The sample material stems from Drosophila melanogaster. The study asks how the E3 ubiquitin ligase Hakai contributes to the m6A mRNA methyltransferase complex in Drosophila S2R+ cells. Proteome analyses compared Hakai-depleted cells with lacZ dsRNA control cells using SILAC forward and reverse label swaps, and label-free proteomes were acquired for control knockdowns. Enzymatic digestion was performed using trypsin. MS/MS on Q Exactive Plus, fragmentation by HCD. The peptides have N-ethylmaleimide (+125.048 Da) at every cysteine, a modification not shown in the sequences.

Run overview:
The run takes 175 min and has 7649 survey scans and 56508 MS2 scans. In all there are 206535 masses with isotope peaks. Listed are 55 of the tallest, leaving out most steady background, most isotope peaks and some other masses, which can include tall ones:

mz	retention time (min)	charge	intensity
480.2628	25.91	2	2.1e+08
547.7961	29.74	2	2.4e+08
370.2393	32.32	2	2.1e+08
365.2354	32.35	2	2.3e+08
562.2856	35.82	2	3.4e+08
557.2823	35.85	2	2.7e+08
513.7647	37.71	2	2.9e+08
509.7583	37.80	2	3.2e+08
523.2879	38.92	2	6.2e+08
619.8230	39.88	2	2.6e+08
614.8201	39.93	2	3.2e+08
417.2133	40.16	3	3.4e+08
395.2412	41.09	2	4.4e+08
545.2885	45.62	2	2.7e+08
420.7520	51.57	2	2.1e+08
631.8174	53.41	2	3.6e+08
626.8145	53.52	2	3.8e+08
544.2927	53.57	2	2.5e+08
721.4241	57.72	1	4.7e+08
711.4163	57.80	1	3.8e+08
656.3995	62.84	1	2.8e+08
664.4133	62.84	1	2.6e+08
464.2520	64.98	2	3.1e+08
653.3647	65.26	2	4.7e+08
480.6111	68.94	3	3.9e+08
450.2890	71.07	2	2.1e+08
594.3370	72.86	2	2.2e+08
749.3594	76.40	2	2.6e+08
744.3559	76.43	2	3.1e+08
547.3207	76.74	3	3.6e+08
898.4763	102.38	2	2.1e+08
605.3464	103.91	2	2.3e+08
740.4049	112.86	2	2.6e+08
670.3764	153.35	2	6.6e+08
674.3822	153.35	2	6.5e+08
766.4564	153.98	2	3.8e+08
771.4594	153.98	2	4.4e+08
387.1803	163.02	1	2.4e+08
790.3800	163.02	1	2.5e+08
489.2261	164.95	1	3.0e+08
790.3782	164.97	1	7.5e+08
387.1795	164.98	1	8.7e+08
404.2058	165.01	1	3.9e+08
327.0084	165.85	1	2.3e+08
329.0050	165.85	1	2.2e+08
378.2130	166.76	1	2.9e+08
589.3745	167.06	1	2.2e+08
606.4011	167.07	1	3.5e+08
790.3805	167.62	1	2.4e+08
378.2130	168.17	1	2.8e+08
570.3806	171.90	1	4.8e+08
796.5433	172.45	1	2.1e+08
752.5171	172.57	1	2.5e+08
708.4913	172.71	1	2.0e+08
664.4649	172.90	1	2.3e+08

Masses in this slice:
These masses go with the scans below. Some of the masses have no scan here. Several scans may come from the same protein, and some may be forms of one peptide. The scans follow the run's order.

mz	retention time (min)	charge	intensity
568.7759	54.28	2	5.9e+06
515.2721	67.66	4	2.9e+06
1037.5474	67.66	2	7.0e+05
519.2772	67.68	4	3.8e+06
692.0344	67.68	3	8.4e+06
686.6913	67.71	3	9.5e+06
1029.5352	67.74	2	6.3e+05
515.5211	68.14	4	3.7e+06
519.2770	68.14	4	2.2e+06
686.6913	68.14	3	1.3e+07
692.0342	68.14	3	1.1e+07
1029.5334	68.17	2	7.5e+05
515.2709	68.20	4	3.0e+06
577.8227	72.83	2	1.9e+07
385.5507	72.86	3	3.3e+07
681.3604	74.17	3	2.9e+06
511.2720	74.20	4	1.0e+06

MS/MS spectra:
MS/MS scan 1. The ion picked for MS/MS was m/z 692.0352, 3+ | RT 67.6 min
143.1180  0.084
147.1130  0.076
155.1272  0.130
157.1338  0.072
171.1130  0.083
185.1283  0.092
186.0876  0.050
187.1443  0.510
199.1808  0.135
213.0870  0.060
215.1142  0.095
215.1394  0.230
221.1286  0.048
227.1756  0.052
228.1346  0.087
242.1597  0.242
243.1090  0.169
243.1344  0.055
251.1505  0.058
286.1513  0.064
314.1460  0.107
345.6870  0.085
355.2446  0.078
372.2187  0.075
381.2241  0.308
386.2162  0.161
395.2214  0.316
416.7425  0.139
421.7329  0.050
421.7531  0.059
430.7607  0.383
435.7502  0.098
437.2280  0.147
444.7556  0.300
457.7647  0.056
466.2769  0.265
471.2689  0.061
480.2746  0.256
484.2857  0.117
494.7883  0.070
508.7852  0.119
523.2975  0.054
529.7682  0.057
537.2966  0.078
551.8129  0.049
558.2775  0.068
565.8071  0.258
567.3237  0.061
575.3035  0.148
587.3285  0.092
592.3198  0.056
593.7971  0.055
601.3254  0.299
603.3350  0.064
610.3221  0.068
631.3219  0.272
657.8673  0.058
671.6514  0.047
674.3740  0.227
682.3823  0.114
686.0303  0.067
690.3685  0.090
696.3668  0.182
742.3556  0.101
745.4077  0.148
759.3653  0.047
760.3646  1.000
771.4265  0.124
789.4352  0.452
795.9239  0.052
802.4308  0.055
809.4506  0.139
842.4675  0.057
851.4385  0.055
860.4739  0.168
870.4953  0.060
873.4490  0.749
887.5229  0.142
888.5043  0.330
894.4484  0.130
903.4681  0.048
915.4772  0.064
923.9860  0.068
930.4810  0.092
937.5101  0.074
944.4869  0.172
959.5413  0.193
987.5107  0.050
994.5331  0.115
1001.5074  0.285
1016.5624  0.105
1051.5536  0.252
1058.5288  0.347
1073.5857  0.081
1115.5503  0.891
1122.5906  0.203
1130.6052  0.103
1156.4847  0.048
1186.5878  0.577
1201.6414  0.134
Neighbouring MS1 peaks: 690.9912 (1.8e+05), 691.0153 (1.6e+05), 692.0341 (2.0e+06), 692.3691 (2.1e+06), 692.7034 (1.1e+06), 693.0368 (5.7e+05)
Candidate sequences:
1. TIK[Label:13C(6)15N(2)]HDSVVAGGGAIEM[Oxidation]ELSK[Label:13C(6)15N(2)], 99%
Protein: T-complex protein 1 subunit eta (CCT7, Q9VHL2)
Peak assignments: 143.1180 -> internal-VA-CO; 155.1272 -> y1+; 157.1338 -> internal-AI-CO; 171.1130 -> internal-VA; 185.1283 -> internal-AI; 186.0876 -> internal-AGG; 187.1443 -> a2+; 215.1394 -> b2+; 228.1346 -> internal-VAG; 242.1597 -> y2+; 243.1090 -> internal-AGGG; 243.1344 -> internal-IE; 345.6870 -> b6++; 355.2446 -> y3+; 386.2162 -> b7-H2O++; 395.2214 -> b7++; 435.7502 -> b8-H2O++; 437.2280 -> y7++; 444.7556 -> b8++; 466.2769 -> y4-H2O+; 471.2689 -> b9-H2O++; 480.2746 -> b9++; 484.2857 -> y4+; 508.7852 -> b10++; 529.7682 -> y10++; 537.2966 -> b11++; 558.2775 -> y11++; 565.8071 -> b12++; 567.3237 -> y5-CH4SO+; 592.3198 -> b13-H2O++; 593.7971 -> y12++; 601.3254 -> b13++; 603.3350 -> b5+; 631.3219 -> y5+; 657.8673 -> b14++; 686.0303 -> precursor-H2O+++; 690.3685 -> b6+; 696.3668 -> y6-CH4SO+; 742.3556 -> y6-H2O+; 760.3646 -> y6+; 771.4265 -> b7-H2O+; 789.4352 -> b7+; 809.4506 -> y7-CH4SO+; 870.4953 -> b8-H2O+; 873.4490 -> y7+; 888.5043 -> b8+; 930.4810 -> y18++; 937.5101 -> y9-CH4SO+; 944.4869 -> y8+; 959.5413 -> b9+; 994.5331 -> y10-CH4SO+; 1001.5074 -> y9+; 1016.5624 -> b10+; 1051.5536 -> y11-CH4SO+; 1058.5288 -> y10+; 1073.5857 -> b11+; 1115.5503 -> y11+; 1122.5906 -> y12-CH4SO+; 1130.6052 -> b12+; 1186.5878 -> y12+; 1201.6414 -> b13+

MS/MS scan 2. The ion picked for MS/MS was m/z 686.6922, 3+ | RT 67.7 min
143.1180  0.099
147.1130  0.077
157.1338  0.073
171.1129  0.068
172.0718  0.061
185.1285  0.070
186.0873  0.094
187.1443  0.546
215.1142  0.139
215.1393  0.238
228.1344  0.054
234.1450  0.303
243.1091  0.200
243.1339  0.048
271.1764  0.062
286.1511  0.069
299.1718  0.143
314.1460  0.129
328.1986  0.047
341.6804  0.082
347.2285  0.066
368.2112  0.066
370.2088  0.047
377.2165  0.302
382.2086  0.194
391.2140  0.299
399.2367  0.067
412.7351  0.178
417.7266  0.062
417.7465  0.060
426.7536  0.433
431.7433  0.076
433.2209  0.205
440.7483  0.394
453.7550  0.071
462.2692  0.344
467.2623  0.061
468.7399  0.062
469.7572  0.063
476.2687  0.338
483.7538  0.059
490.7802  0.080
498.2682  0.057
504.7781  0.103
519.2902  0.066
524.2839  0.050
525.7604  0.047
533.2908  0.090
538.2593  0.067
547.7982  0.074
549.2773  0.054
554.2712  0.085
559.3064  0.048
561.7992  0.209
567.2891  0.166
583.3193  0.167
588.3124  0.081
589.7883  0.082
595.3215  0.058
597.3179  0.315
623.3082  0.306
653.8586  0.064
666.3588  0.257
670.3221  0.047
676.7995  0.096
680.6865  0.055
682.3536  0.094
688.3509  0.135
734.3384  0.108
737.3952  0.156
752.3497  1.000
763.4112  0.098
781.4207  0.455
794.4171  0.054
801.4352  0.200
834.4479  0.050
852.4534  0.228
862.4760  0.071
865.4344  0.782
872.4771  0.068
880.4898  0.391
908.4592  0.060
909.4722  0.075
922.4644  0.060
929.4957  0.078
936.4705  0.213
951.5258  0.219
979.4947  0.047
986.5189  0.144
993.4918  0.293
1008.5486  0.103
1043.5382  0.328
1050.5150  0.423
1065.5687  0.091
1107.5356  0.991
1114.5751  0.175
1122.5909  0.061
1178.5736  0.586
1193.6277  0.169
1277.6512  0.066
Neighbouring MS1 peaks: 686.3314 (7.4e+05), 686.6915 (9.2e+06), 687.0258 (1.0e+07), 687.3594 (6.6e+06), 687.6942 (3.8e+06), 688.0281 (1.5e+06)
Candidate sequences:
1. TIKHDSVVAGGGAIEM[Oxidation]ELSK, 99%
Protein: T-complex protein 1 subunit eta (CCT7, Q9VHL2)
Peak assignments: 143.1180 -> internal-VA-CO; 147.1130 -> y1+; 157.1338 -> internal-AI-CO; 171.1129 -> internal-VA; 172.0718 -> internal-GGG; 185.1285 -> internal-AI; 186.0873 -> internal-AGG; 187.1443 -> a2+; 215.1393 -> b2+; 228.1344 -> internal-VAG; 234.1450 -> y2+; 243.1091 -> internal-AGGG; 243.1339 -> internal-IE; 299.1718 -> internal-GGAI; 341.6804 -> b6++; 347.2285 -> y3+; 382.2086 -> b7-H2O++; 391.2140 -> b7++; 431.7433 -> b8-H2O++; 433.2209 -> y7++; 440.7483 -> b8++; 467.2623 -> b9-H2O++; 468.7399 -> y8++; 476.2687 -> y4+; 504.7781 -> b10++; 524.2839 -> b11-H2O++; 525.7604 -> y10++; 533.2908 -> b11++; 554.2712 -> y11++; 559.3064 -> y5-CH4SO+; 561.7992 -> b12++; 588.3124 -> b13-H2O++; 589.7883 -> y12++; 595.3215 -> b5+; 597.3179 -> b13++; 623.3082 -> y5+; 653.8586 -> b14++; 680.6865 -> precursor-H2O+++; 682.3536 -> b6+; 688.3509 -> y6-CH4SO+; 734.3384 -> y6-H2O+; 752.3497 -> y6+; 763.4112 -> b7-H2O+; 781.4207 -> b7+; 801.4352 -> y7-CH4SO+; 862.4760 -> b8-H2O+; 865.4344 -> y7+; 872.4771 -> y8-CH4SO+; 880.4898 -> b8+; 922.4644 -> y18++; 929.4957 -> y9-CH4SO+; 936.4705 -> y8+; 951.5258 -> b9+; 986.5189 -> y10-CH4SO+; 993.4918 -> y9+; 1008.5486 -> b10+; 1043.5382 -> y11-CH4SO+; 1050.5150 -> y10+; 1065.5687 -> b11+; 1107.5356 -> y11+; 1114.5751 -> y12-CH4SO+; 1122.5909 -> b12+; 1178.5736 -> y12+; 1193.6277 -> b13+; 1277.6512 -> y13+

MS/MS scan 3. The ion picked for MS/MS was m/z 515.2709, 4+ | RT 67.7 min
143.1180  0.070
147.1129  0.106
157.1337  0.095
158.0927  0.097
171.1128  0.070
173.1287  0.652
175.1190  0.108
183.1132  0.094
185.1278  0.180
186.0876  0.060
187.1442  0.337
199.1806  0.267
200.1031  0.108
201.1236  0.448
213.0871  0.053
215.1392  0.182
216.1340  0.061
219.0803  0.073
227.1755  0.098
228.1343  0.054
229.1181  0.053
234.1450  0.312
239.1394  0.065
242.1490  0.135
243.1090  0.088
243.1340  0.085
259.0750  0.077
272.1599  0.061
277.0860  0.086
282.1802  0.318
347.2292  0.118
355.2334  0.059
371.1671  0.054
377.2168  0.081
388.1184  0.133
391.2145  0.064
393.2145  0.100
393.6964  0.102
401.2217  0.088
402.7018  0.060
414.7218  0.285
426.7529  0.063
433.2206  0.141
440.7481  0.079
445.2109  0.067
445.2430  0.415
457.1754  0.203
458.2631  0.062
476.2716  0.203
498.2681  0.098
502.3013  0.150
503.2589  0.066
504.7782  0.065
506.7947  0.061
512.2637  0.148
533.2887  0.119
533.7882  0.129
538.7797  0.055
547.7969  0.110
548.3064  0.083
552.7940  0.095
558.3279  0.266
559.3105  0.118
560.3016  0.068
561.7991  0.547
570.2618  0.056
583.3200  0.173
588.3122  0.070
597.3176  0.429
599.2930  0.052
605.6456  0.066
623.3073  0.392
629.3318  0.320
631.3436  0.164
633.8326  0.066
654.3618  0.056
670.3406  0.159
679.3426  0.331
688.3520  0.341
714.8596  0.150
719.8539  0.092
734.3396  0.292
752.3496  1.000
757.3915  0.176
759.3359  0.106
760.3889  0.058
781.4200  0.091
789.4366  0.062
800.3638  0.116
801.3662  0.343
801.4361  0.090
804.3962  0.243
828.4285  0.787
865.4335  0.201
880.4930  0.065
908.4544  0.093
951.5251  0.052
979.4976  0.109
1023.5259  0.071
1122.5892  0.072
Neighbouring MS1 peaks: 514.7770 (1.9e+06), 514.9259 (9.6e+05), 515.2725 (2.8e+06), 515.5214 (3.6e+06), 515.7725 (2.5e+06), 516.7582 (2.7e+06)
The same neutral mass as scan 2, in a different charge state and at about the same time. Shared peaks include scan 2's y1+, y2+, y3+, y4+, y5+, y6+, y7+ and y7++.
Candidate sequences:
1. TIKHDSVVAGGGAIEM[Oxidation]ELSK, 99%
Protein: T-complex protein 1 subunit eta (CCT7, Q9VHL2)
Peak assignments: 147.1129 -> y1+; 186.0876 -> internal-AGG; 187.1442 -> a2+; 215.1392 -> b2+; 216.1340 -> y2-H2O+; 228.1343 -> internal-VAG; 234.1450 -> y2+; 242.1490 -> internal-GAI; 243.1090 -> internal-AGGG; 347.2292 -> y3+; 391.2145 -> b7++; 401.2217 -> y7-CH4SO++; 433.2206 -> y7++; 440.7481 -> b8++; 458.2631 -> y4-H2O+; 476.2716 -> y4+; 504.7782 -> b10++; 533.2887 -> b11++; 533.7882 -> b11++ isotope; 552.7940 -> b12-H2O++; 559.3105 -> y5-CH4SO+; 561.7991 -> b12++; 588.3122 -> b13-H2O++; 597.3176 -> b13++; 623.3073 -> y5+; 688.3520 -> y6-CH4SO+; 734.3396 -> y6-H2O+; 752.3496 -> y6+; 781.4200 -> b7+; 801.4361 -> y7-CH4SO+; 865.4335 -> y7+; 880.4930 -> b8+; 951.5251 -> b9+; 1122.5892 -> b12+

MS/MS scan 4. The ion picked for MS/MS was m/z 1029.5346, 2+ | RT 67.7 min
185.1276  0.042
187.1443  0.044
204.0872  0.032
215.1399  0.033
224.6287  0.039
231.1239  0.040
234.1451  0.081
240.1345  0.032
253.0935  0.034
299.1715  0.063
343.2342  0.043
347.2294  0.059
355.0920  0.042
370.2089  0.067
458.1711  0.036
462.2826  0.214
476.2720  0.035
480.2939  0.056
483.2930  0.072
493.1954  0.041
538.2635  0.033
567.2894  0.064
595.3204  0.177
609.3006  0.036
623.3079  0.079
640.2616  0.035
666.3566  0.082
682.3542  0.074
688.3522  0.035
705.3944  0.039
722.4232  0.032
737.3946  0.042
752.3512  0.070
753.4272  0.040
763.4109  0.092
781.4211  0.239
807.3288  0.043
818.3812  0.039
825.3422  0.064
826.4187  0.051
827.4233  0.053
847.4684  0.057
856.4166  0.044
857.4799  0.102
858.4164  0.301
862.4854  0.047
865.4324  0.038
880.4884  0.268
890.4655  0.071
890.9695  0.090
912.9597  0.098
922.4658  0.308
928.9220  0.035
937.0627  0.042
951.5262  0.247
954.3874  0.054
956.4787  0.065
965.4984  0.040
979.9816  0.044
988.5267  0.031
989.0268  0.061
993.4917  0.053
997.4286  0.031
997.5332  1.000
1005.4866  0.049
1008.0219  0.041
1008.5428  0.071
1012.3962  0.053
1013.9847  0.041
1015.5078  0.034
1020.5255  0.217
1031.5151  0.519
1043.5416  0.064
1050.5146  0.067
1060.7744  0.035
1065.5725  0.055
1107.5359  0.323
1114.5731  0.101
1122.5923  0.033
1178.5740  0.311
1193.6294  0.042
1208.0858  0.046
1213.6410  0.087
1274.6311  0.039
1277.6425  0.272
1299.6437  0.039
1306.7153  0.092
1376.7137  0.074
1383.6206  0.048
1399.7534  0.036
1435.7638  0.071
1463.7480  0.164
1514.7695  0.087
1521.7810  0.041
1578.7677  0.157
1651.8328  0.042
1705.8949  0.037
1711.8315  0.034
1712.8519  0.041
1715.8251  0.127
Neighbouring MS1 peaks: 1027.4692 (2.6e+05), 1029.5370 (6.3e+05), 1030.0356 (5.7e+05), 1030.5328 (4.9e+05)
The same neutral mass as scan 2, in a different charge state and at about the same time. Recurring here: that scan's y6+, y7+, y9+, y10+, y11+, y12+, y13+ and y18++.
Candidate sequences:
1. TIKHDSVVAGGGAIEM[Oxidation]ELSK, 99%
Protein: T-complex protein 1 subunit eta (CCT7, Q9VHL2)
Peak assignments: 185.1276 -> internal-AI; 187.1443 -> a2+; 215.1399 -> b2+; 234.1451 -> y2+; 253.0935 -> internal-HD; 299.1715 -> internal-GGAI; 343.2342 -> b3+; 347.2294 -> y3+; 462.2826 -> b4-H2O+; 476.2720 -> y4+; 480.2939 -> b4+; 595.3204 -> b5+; 623.3079 -> y5+; 682.3542 -> b6+; 688.3522 -> y6-CH4SO+; 752.3512 -> y6+; 753.4272 -> a7+; 763.4109 -> b7-H2O+; 781.4211 -> b7+; 826.4187 -> y17-CH4SO++; 856.4166 -> b17++; 858.4164 -> y17++; 862.4854 -> b8-H2O+; 865.4324 -> y7+; 880.4884 -> b8+; 890.4655 -> y18-CH4SO++; 890.9695 -> y18-CH4SO++ isotope; 912.9597 -> b18++; 922.4658 -> y18++; 951.5262 -> b9+; 956.4787 -> b19++; 993.4917 -> y9+; 997.5332 -> precursor-CH4SO++; 1008.5428 -> b10+; 1020.5255 -> precursor-H2O++; 1043.5416 -> y11-CH4SO+; 1050.5146 -> y10+; 1065.5725 -> b11+; 1107.5359 -> y11+; 1114.5731 -> y12-CH4SO+; 1122.5923 -> b12+; 1178.5740 -> y12+; 1193.6294 -> b13+; 1213.6410 -> y13-CH4SO+; 1277.6425 -> y13+; 1306.7153 -> b14+; 1376.7137 -> y14+; 1399.7534 -> y15-CH4SO+; 1435.7638 -> b15+; 1463.7480 -> y15+; 1514.7695 -> y16-CH4SO+; 1578.7677 -> y16+; 1651.8328 -> y17-CH4SO+; 1711.8315 -> b17+; 1715.8251 -> y17+

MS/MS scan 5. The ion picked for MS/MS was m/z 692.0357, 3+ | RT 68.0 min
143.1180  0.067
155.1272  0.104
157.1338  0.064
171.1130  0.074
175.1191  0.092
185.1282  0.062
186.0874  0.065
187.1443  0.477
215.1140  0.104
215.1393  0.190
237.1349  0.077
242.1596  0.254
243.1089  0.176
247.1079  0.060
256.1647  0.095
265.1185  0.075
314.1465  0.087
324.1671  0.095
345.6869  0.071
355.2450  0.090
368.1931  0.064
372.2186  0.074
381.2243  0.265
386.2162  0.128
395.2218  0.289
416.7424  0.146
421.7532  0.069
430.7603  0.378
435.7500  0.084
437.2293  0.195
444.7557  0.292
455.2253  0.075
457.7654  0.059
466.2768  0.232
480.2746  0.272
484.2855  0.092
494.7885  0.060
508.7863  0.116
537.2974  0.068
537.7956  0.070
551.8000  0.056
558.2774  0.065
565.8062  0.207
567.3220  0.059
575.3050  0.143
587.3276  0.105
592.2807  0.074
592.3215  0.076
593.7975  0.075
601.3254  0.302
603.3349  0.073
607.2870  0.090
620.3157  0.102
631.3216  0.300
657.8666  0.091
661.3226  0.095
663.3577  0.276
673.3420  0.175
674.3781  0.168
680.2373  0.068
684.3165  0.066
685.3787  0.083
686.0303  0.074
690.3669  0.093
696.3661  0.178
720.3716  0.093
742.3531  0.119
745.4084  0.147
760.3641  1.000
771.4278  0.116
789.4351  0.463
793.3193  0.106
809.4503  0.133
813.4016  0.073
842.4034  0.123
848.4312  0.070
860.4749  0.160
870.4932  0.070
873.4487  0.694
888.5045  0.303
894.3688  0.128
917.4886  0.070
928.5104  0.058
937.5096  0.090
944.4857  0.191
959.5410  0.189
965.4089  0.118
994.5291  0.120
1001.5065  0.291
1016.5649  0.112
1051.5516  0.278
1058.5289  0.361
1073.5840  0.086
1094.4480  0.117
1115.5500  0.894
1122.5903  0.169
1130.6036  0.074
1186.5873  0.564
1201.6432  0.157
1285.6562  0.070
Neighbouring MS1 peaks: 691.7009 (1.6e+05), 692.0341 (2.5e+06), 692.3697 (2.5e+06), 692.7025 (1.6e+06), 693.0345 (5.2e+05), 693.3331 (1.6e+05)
Same precursor as scan 1 and at about the same time. Shared peaks include that scan's y7++, y8+, y9+, y10+, y11+, y11++, y12+ and y12++.
Candidate sequences:
1. TIK[Label:13C(6)15N(2)]HDSVVAGGGAIEM[Oxidation]ELSK[Label:13C(6)15N(2)], 99%
Protein: T-complex protein 1 subunit eta (CCT7, Q9VHL2)
Peak assignments: 143.1180 -> internal-VA-CO; 155.1272 -> y1+; 157.1338 -> internal-AI-CO; 171.1130 -> internal-VA; 185.1282 -> internal-AI; 186.0874 -> internal-AGG; 187.1443 -> a2+; 215.1393 -> b2+; 242.1596 -> y2+; 243.1089 -> internal-AGGG; 345.6869 -> b6++; 355.2450 -> y3+; 386.2162 -> b7-H2O++; 395.2218 -> b7++; 435.7500 -> b8-H2O++; 437.2293 -> y7++; 444.7557 -> b8++; 466.2768 -> y4-H2O+; 480.2746 -> b9++; 484.2855 -> y4+; 508.7863 -> b10++; 537.2974 -> b11++; 537.7956 -> b11++ isotope; 558.2774 -> y11++; 565.8062 -> b12++; 567.3220 -> y5-CH4SO+; 592.3215 -> b13-H2O++; 593.7975 -> y12++; 601.3254 -> b13++; 603.3349 -> b5+; 631.3216 -> y5+; 657.8666 -> b14++; 673.3420 -> b6-NH3+; 686.0303 -> precursor-H2O+++; 690.3669 -> b6+; 696.3661 -> y6-CH4SO+; 742.3531 -> y6-H2O+; 760.3641 -> y6+; 771.4278 -> b7-H2O+; 789.4351 -> b7+; 809.4503 -> y7-CH4SO+; 870.4932 -> b8-H2O+; 873.4487 -> y7+; 888.5045 -> b8+; 937.5096 -> y9-CH4SO+; 944.4857 -> y8+; 959.5410 -> b9+; 994.5291 -> y10-CH4SO+; 1001.5065 -> y9+; 1016.5649 -> b10+; 1051.5516 -> y11-CH4SO+; 1058.5289 -> y10+; 1073.5840 -> b11+; 1115.5500 -> y11+; 1122.5903 -> y12-CH4SO+; 1130.6036 -> b12+; 1186.5873 -> y12+; 1201.6432 -> b13+; 1285.6562 -> y13+

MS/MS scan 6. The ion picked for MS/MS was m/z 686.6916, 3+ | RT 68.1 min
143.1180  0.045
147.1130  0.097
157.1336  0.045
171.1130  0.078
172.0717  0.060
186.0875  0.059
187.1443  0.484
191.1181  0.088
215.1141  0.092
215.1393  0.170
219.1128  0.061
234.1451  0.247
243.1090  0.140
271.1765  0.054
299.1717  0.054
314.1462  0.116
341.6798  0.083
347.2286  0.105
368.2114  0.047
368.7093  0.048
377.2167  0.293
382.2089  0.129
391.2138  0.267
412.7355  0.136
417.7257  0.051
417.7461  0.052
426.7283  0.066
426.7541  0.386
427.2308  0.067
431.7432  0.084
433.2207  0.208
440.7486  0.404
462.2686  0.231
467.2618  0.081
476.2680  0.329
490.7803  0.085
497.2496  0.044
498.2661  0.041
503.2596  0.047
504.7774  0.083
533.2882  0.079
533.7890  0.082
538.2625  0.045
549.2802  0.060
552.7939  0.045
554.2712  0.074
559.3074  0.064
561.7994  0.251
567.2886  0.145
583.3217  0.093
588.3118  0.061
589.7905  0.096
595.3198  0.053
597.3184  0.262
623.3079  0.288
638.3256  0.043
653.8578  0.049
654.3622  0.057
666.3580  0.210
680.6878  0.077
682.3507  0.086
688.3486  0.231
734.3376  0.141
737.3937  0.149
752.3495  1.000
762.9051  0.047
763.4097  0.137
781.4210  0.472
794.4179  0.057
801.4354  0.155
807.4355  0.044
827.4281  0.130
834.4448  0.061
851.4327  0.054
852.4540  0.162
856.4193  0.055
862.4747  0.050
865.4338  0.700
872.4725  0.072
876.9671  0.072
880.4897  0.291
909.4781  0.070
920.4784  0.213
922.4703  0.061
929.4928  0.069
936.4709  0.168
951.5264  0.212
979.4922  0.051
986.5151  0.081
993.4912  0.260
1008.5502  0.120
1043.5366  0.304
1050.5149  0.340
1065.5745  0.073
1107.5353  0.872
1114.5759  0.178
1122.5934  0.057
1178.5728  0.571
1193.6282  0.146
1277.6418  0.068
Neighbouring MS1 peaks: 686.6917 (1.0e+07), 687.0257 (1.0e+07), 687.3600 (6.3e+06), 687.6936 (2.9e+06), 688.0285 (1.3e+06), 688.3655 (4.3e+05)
Same neutral mass as scan 3, in a different charge state and at about the same time. Shared peaks include scan 3's y1+, y2+, y3+, y4+, y5+, y6+, y7+ and y7++.
Candidate sequences:
1. TIKHDSVVAGGGAIEM[Oxidation]ELSK, 99%
Protein: T-complex protein 1 subunit eta (CCT7, Q9VHL2)
Peak assignments: 143.1180 -> internal-VA-CO; 147.1130 -> y1+; 171.1130 -> internal-VA; 172.0717 -> internal-GGG; 186.0875 -> internal-AGG; 187.1443 -> a2+; 215.1393 -> b2+; 234.1451 -> y2+; 243.1090 -> internal-AGGG; 299.1717 -> internal-GGAI; 341.6798 -> b6++; 347.2286 -> y3+; 382.2089 -> b7-H2O++; 391.2138 -> b7++; 431.7432 -> b8-H2O++; 433.2207 -> y7++; 440.7486 -> b8++; 467.2618 -> b9-H2O++; 476.2680 -> y4+; 497.2496 -> y9++; 504.7774 -> b10++; 533.2882 -> b11++; 533.7890 -> b11++ isotope; 552.7939 -> b12-H2O++; 554.2712 -> y11++; 559.3074 -> y5-CH4SO+; 561.7994 -> b12++; 588.3118 -> b13-H2O++; 589.7905 -> y12++; 595.3198 -> b5+; 597.3184 -> b13++; 623.3079 -> y5+; 653.8578 -> b14++; 654.3622 -> a6+; 680.6878 -> precursor-H2O+++; 682.3507 -> b6+; 688.3486 -> y6-CH4SO+; 734.3376 -> y6-H2O+; 752.3495 -> y6+; 763.4097 -> b7-H2O+; 781.4210 -> b7+; 801.4354 -> y7-CH4SO+; 856.4193 -> b17++; 862.4747 -> b8-H2O+; 865.4338 -> y7+; 872.4725 -> y8-CH4SO+; 880.4897 -> b8+; 922.4703 -> y18++; 929.4928 -> y9-CH4SO+; 936.4709 -> y8+; 951.5264 -> b9+; 986.5151 -> y10-CH4SO+; 993.4912 -> y9+; 1008.5502 -> b10+; 1043.5366 -> y11-CH4SO+; 1050.5149 -> y10+; 1065.5745 -> b11+; 1107.5353 -> y11+; 1114.5759 -> y12-CH4SO+; 1122.5934 -> b12+; 1178.5728 -> y12+; 1193.6282 -> b13+; 1277.6418 -> y13+

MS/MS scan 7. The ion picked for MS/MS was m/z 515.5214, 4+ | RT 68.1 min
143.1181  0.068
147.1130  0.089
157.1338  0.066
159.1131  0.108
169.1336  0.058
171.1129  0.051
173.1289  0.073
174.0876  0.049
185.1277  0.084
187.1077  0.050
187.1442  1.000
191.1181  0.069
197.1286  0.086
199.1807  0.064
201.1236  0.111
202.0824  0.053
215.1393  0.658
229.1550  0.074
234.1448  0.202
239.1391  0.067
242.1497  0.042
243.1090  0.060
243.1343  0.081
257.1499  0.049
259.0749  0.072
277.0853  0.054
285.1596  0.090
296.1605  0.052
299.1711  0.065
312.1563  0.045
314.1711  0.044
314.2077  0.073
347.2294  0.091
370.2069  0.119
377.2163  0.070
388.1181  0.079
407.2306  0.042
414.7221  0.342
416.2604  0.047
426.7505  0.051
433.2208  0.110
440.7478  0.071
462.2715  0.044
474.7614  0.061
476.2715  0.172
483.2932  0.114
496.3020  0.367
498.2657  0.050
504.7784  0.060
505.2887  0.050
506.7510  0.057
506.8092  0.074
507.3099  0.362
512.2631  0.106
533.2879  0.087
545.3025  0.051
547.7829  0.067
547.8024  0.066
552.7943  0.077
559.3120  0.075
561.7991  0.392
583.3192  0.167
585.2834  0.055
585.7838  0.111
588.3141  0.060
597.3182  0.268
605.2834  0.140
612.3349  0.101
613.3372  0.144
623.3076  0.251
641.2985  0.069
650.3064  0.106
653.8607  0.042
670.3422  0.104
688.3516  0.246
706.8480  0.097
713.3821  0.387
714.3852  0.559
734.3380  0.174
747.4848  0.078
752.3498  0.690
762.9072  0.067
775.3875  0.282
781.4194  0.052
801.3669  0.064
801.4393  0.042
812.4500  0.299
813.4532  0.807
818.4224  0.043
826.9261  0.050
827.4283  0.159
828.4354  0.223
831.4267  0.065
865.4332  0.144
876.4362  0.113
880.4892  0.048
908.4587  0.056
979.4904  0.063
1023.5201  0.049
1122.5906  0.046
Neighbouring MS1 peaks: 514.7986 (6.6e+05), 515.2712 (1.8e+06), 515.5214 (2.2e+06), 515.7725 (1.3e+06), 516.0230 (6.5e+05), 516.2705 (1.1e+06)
Candidate sequences:
1. TIKHDSVVAGGGAIEM[Oxidation]ELSK with an M+1 precursor, 99%
Protein: T-complex protein 1 subunit eta (CCT7, Q9VHL2)
Peak assignments: 147.1130 -> y1+; 187.1442 -> a2+; 197.1286 -> b2-H2O+; 215.1393 -> b2+; 234.1448 -> y2+; 242.1497 -> internal-GAI; 243.1090 -> internal-AGGG; 296.1605 -> internal-AIE-H2O; 299.1711 -> internal-GGAI; 312.1563 -> y5++; 314.1711 -> internal-AIE; 347.2294 -> y3+; 433.2208 -> y7++; 440.7478 -> b8++; 476.2715 -> y4+; 504.7784 -> b10++; 533.2879 -> b11++; 552.7943 -> b12-H2O++; 559.3120 -> y5-CH4SO+; 561.7991 -> b12++; 588.3141 -> b13-H2O++; 597.3182 -> b13++; 623.3076 -> y5+; 653.8607 -> b14++; 688.3516 -> y6-CH4SO+; 734.3380 -> y6-H2O+; 752.3498 -> y6+; 781.4194 -> b7+; 801.4393 -> y7-CH4SO+; 865.4332 -> y7+; 880.4892 -> b8+; 1122.5906 -> b12+

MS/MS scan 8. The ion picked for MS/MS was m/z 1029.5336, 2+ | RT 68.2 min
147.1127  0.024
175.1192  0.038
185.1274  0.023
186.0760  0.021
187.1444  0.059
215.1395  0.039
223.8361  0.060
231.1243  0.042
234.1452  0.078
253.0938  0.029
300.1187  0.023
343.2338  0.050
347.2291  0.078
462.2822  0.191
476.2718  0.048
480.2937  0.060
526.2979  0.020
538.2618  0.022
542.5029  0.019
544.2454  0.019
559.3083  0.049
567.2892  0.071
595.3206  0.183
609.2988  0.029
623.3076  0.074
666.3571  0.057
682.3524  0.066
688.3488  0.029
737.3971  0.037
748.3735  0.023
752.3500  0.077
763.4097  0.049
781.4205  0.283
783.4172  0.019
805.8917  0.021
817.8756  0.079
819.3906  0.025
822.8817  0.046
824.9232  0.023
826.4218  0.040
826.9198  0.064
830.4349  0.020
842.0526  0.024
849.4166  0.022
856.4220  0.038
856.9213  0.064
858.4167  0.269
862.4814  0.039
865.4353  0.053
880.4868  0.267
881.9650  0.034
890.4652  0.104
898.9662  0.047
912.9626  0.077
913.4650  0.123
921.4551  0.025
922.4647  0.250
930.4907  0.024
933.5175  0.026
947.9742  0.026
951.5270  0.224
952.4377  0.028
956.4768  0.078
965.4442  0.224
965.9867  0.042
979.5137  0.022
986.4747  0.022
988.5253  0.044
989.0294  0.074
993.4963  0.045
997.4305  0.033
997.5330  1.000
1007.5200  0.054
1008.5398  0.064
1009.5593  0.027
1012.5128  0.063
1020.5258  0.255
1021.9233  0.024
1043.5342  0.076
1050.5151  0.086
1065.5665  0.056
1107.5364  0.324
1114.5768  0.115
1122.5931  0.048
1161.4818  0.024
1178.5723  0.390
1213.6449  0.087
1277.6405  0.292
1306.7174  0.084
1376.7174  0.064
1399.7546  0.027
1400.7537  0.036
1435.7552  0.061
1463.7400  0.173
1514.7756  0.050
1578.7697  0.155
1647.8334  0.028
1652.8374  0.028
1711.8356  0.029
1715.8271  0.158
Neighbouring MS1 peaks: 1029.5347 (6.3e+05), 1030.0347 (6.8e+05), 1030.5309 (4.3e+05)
The same neutral mass as scan 6, in a different charge state and at about the same time. The peaks in common include that scan's y6+, y7+, y9+, y10+, y11+, y12+, y13+ and y18++.
Candidate sequences:
1. TIKHDSVVAGGGAIEM[Oxidation]ELSK, 99%
Protein: T-complex protein 1 subunit eta (CCT7, Q9VHL2)
Peak assignments: 147.1127 -> y1+; 185.1274 -> internal-AI; 187.1444 -> a2+; 215.1395 -> b2+; 234.1452 -> y2+; 253.0938 -> internal-HD; 343.2338 -> b3+; 347.2291 -> y3+; 462.2822 -> b4-H2O+; 476.2718 -> y4+; 480.2937 -> b4+; 559.3083 -> y5-CH4SO+; 595.3206 -> b5+; 623.3076 -> y5+; 682.3524 -> b6+; 688.3488 -> y6-CH4SO+; 752.3500 -> y6+; 763.4097 -> b7-H2O+; 781.4205 -> b7+; 826.4218 -> y17-CH4SO++; 826.9198 -> y17-CH4SO++ isotope; 849.4166 -> y17-H2O++; 856.4220 -> b17++; 856.9213 -> b17++ isotope; 858.4167 -> y17++; 862.4814 -> b8-H2O+; 865.4353 -> y7+; 880.4868 -> b8+; 890.4652 -> y18-CH4SO++; 912.9626 -> b18++; 913.4650 -> y18-H2O++; 922.4647 -> y18++; 933.5175 -> b9-H2O+; 947.9742 -> b19-NH3++; 951.5270 -> b9+; 956.4768 -> b19++; 993.4963 -> y9+; 997.5330 -> precursor-CH4SO++; 1008.5398 -> b10+; 1020.5258 -> precursor-H2O++; 1043.5342 -> y11-CH4SO+; 1050.5151 -> y10+; 1065.5665 -> b11+; 1107.5364 -> y11+; 1114.5768 -> y12-CH4SO+; 1122.5931 -> b12+; 1178.5723 -> y12+; 1213.6449 -> y13-CH4SO+; 1277.6405 -> y13+; 1306.7174 -> b14+; 1376.7174 -> y14+; 1435.7552 -> b15+; 1463.7400 -> y15+; 1514.7756 -> y16-CH4SO+; 1578.7697 -> y16+; 1647.8334 -> b17-CH4SO+; 1711.8356 -> b17+; 1715.8271 -> y17+

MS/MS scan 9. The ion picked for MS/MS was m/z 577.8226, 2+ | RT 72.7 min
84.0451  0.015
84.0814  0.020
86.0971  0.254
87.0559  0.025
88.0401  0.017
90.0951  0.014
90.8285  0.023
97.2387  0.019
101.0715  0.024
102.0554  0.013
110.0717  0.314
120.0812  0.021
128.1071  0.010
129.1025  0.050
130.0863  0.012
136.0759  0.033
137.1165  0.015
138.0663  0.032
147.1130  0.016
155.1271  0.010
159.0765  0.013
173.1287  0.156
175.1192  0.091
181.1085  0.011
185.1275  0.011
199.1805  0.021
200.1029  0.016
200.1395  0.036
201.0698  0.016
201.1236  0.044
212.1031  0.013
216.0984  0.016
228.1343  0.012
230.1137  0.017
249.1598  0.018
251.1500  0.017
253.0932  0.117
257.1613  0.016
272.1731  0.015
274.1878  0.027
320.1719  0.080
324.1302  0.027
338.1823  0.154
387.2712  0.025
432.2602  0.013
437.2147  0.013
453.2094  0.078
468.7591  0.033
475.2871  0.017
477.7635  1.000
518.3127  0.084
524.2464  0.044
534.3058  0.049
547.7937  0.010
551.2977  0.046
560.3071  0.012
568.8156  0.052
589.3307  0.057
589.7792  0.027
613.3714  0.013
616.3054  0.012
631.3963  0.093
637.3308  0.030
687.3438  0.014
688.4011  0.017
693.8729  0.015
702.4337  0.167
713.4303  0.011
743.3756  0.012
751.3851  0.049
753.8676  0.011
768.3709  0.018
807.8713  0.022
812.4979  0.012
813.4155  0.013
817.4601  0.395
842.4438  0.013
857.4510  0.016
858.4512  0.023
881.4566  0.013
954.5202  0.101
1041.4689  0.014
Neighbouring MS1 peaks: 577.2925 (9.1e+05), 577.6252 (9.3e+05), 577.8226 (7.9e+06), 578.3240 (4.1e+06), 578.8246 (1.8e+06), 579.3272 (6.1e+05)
Candidate sequences:
1. SLHDAIMIVR, 99%
Protein: T-complex protein 1 subunit eta (CCT7, Q9VHL2)
Peak assignments: 86.0971 -> Imm-L/I; 88.0401 -> Imm-D; 110.0717 -> Imm-H; 173.1287 -> a2+; 175.1192 -> y1+; 185.1275 -> internal-AI; 201.1236 -> b2+; 251.1500 -> internal-LH; 253.0932 -> internal-HD; 257.1613 -> y2-NH3+; 274.1878 -> y2+; 320.1719 -> b3-H2O+; 324.1302 -> internal-HDA; 338.1823 -> b3+; 387.2712 -> y3+; 437.2147 -> internal-LHDA; 453.2094 -> b4+; 468.7591 -> y8-H2O++; 477.7635 -> y8++; 518.3127 -> y4+; 524.2464 -> b5+; 534.3058 -> y9++; 568.8156 -> precursor-H2O++; 631.3963 -> y5+; 637.3308 -> b6+; 702.4337 -> y6+; 768.3709 -> b7+; 817.4601 -> y7+; 881.4566 -> b8+; 954.5202 -> y8+
Probably mixed in: IKDNLCNDVNSQIK (3+), giving 147.1130 -> y1+; 475.2871 -> y4+; 589.3307 -> y5+; 688.4011 -> y6+; 1041.4689 -> b8+

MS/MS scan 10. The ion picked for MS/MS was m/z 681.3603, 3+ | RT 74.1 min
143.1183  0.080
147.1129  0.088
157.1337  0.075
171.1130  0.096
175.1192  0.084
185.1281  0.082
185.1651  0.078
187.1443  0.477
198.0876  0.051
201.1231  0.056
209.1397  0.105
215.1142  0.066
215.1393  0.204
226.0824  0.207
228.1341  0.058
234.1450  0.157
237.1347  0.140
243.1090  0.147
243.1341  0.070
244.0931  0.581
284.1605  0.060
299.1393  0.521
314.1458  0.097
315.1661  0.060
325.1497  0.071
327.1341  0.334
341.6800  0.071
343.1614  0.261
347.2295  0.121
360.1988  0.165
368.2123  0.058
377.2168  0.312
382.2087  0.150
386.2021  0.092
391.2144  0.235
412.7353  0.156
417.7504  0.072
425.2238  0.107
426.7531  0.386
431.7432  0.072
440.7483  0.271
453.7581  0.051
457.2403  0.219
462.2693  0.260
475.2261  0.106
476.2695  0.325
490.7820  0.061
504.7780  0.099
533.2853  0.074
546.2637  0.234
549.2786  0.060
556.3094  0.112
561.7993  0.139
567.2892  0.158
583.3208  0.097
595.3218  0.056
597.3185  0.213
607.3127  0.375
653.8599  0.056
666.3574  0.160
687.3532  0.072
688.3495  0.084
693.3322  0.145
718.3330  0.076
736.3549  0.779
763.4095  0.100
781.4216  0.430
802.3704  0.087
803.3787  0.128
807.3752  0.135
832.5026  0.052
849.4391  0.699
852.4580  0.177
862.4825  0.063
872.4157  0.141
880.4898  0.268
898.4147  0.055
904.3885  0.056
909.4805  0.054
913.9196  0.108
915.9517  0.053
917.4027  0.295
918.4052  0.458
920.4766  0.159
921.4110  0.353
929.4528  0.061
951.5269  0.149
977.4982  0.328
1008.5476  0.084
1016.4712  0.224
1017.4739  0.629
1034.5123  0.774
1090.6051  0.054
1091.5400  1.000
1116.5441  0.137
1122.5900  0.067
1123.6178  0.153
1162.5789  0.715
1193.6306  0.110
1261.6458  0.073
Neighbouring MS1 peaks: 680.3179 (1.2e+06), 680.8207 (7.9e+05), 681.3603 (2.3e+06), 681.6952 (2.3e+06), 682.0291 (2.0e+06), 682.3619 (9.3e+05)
Compared with scan 8, this peptide measures about 15.99 Da lighter. Recurring here: that scan's b8+, b9+, b10+, b12+, y1+, y2+, y3+ and y4+. Shifted by that mass: that scan's y5+ to 607.3127, y6+ to 736.3549, y7+ to 849.4391, y9+ to 977.4982, y10+ to 1034.5123.
Candidate sequences:
1. TIKHDSVVAGGGAIEMELSK, 99%
Protein: T-complex protein 1 subunit eta (CCT7, Q9VHL2)
Peak assignments: 143.1183 -> internal-VA-CO; 147.1129 -> y1+; 157.1337 -> internal-AI-CO; 171.1130 -> internal-VA; 185.1281 -> internal-AI; 187.1443 -> a2+; 201.1231 -> internal-LS; 215.1393 -> b2+; 228.1341 -> internal-VAG; 234.1450 -> y2+; 243.1090 -> internal-AGGG; 243.1341 -> internal-IE; 341.6800 -> b6++; 347.2295 -> y3+; 382.2087 -> b7-H2O++; 391.2144 -> b7++; 425.2238 -> y7++; 431.7432 -> b8-H2O++; 440.7483 -> b8++; 476.2695 -> y4+; 504.7780 -> b10++; 533.2853 -> b11++; 561.7993 -> b12++; 595.3218 -> b5+; 597.3185 -> b13++; 607.3127 -> y5+; 653.8599 -> b14++; 736.3549 -> y6+; 763.4095 -> b7-H2O+; 781.4216 -> b7+; 849.4391 -> y7+; 862.4825 -> b8-H2O+; 880.4898 -> b8+; 920.4766 -> y8+; 951.5269 -> b9+; 977.4982 -> y9+; 1008.5476 -> b10+; 1034.5123 -> y10+; 1091.5400 -> y11+; 1122.5900 -> b12+; 1162.5789 -> y12+; 1193.6306 -> b13+; 1261.6458 -> y13+
Probably mixed in: YYLNNFADGQR (2+), giving 175.1192 -> y1+; 327.1341 -> b2+; 360.1988 -> y3+; 475.2261 -> y4+; 546.2637 -> y5+; 693.3322 -> y6+; 807.3752 -> y7+

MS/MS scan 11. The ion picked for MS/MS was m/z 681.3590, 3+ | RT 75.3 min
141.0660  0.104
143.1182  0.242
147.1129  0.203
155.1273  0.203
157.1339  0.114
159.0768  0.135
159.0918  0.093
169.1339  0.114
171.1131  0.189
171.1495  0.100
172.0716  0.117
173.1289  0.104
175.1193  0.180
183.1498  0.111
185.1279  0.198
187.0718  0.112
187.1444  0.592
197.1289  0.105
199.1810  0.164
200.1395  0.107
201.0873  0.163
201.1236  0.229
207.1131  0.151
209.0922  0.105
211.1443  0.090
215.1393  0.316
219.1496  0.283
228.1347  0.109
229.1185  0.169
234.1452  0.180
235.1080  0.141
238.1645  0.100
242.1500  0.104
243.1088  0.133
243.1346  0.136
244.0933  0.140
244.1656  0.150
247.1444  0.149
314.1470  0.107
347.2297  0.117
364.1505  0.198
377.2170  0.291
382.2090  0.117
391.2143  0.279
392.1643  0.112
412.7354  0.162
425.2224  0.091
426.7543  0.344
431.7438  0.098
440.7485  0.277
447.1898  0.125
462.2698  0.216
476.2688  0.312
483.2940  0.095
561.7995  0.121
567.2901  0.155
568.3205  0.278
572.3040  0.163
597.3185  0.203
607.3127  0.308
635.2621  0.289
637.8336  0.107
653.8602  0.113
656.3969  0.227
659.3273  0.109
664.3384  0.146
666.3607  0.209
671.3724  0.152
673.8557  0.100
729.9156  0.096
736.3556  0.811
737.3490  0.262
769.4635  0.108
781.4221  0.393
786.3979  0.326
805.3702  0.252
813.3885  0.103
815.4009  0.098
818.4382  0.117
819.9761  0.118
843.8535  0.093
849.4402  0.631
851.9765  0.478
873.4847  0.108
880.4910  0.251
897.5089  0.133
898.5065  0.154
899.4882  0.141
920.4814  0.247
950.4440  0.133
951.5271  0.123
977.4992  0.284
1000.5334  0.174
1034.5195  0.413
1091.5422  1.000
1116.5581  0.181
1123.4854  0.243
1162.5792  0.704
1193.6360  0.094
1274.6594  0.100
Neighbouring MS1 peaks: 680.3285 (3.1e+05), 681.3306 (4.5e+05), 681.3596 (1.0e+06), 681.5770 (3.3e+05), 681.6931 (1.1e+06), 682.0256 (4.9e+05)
Same precursor as scan 10. Recurring here: scan 10's y6+, y7+, y7++, y8+, y9+, y10+, y11+ and y12+.
Candidate sequences:
1. TIKHDSVVAGGGAIEMELSK, 99%
Protein: T-complex protein 1 subunit eta (CCT7, Q9VHL2)
Peak assignments: 143.1182 -> internal-VA-CO; 147.1129 -> y1+; 157.1339 -> internal-AI-CO; 171.1131 -> internal-VA; 172.0716 -> internal-GGG; 173.1289 -> internal-LS-CO; 185.1279 -> internal-AI; 187.1444 -> a2+; 197.1289 -> b2-H2O+; 201.1236 -> internal-LS; 215.1393 -> b2+; 228.1347 -> internal-VAG; 234.1452 -> y2+; 242.1500 -> internal-GAI; 243.1088 -> internal-AGGG; 243.1346 -> internal-IE; 347.2297 -> y3+; 382.2090 -> b7-H2O++; 391.2143 -> b7++; 425.2224 -> y7++; 431.7438 -> b8-H2O++; 440.7485 -> b8++; 476.2688 -> y4+; 561.7995 -> b12++; 597.3185 -> b13++; 607.3127 -> y5+; 653.8602 -> b14++; 664.3384 -> b6-H2O+; 736.3556 -> y6+; 781.4221 -> b7+; 849.4402 -> y7+; 880.4910 -> b8+; 920.4814 -> y8+; 951.5271 -> b9+; 977.4992 -> y9+; 1034.5195 -> y10+; 1091.5422 -> y11+; 1162.5792 -> y12+; 1193.6360 -> b13+

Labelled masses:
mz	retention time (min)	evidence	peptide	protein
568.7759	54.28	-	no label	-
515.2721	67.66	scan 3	TIKHDSVVAGGGAIEM[Oxidation]ELSK	CCT7
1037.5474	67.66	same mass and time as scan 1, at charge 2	TIK[Label:13C(6)15N(2)]HDSVVAGGGAIEM[Oxidation]ELSK[Label:13C(6)15N(2)]	CCT7
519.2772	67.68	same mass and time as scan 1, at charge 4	TIK[Label:13C(6)15N(2)]HDSVVAGGGAIEM[Oxidation]ELSK[Label:13C(6)15N(2)]	CCT7
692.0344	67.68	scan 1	TIK[Label:13C(6)15N(2)]HDSVVAGGGAIEM[Oxidation]ELSK[Label:13C(6)15N(2)]	CCT7
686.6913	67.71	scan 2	TIKHDSVVAGGGAIEM[Oxidation]ELSK	CCT7
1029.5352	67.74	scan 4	TIKHDSVVAGGGAIEM[Oxidation]ELSK	CCT7
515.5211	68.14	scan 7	TIKHDSVVAGGGAIEM[Oxidation]ELSK with an M+1 precursor	CCT7
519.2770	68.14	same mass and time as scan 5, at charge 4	TIK[Label:13C(6)15N(2)]HDSVVAGGGAIEM[Oxidation]ELSK[Label:13C(6)15N(2)]	CCT7
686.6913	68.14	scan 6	TIKHDSVVAGGGAIEM[Oxidation]ELSK	CCT7
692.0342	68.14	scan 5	TIK[Label:13C(6)15N(2)]HDSVVAGGGAIEM[Oxidation]ELSK[Label:13C(6)15N(2)]	CCT7
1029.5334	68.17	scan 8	TIKHDSVVAGGGAIEM[Oxidation]ELSK	CCT7
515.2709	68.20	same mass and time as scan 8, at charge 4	TIKHDSVVAGGGAIEM[Oxidation]ELSK	CCT7
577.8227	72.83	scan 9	SLHDAIMIVR	CCT7
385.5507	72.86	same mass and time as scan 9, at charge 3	SLHDAIMIVR	CCT7
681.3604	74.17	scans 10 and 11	TIKHDSVVAGGGAIEMELSK	CCT7
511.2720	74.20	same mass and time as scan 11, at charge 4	TIKHDSVVAGGGAIEMELSK	CCT7

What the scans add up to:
- Scans 1, 2, 3, 4, 5, 6, 7, 8, 9, 10 and 11: 2 peptides of T-complex protein 1 subunit eta (CCT7, Q9VHL2). These scans cover residues 387-396 and 398-417 of its 544 residues.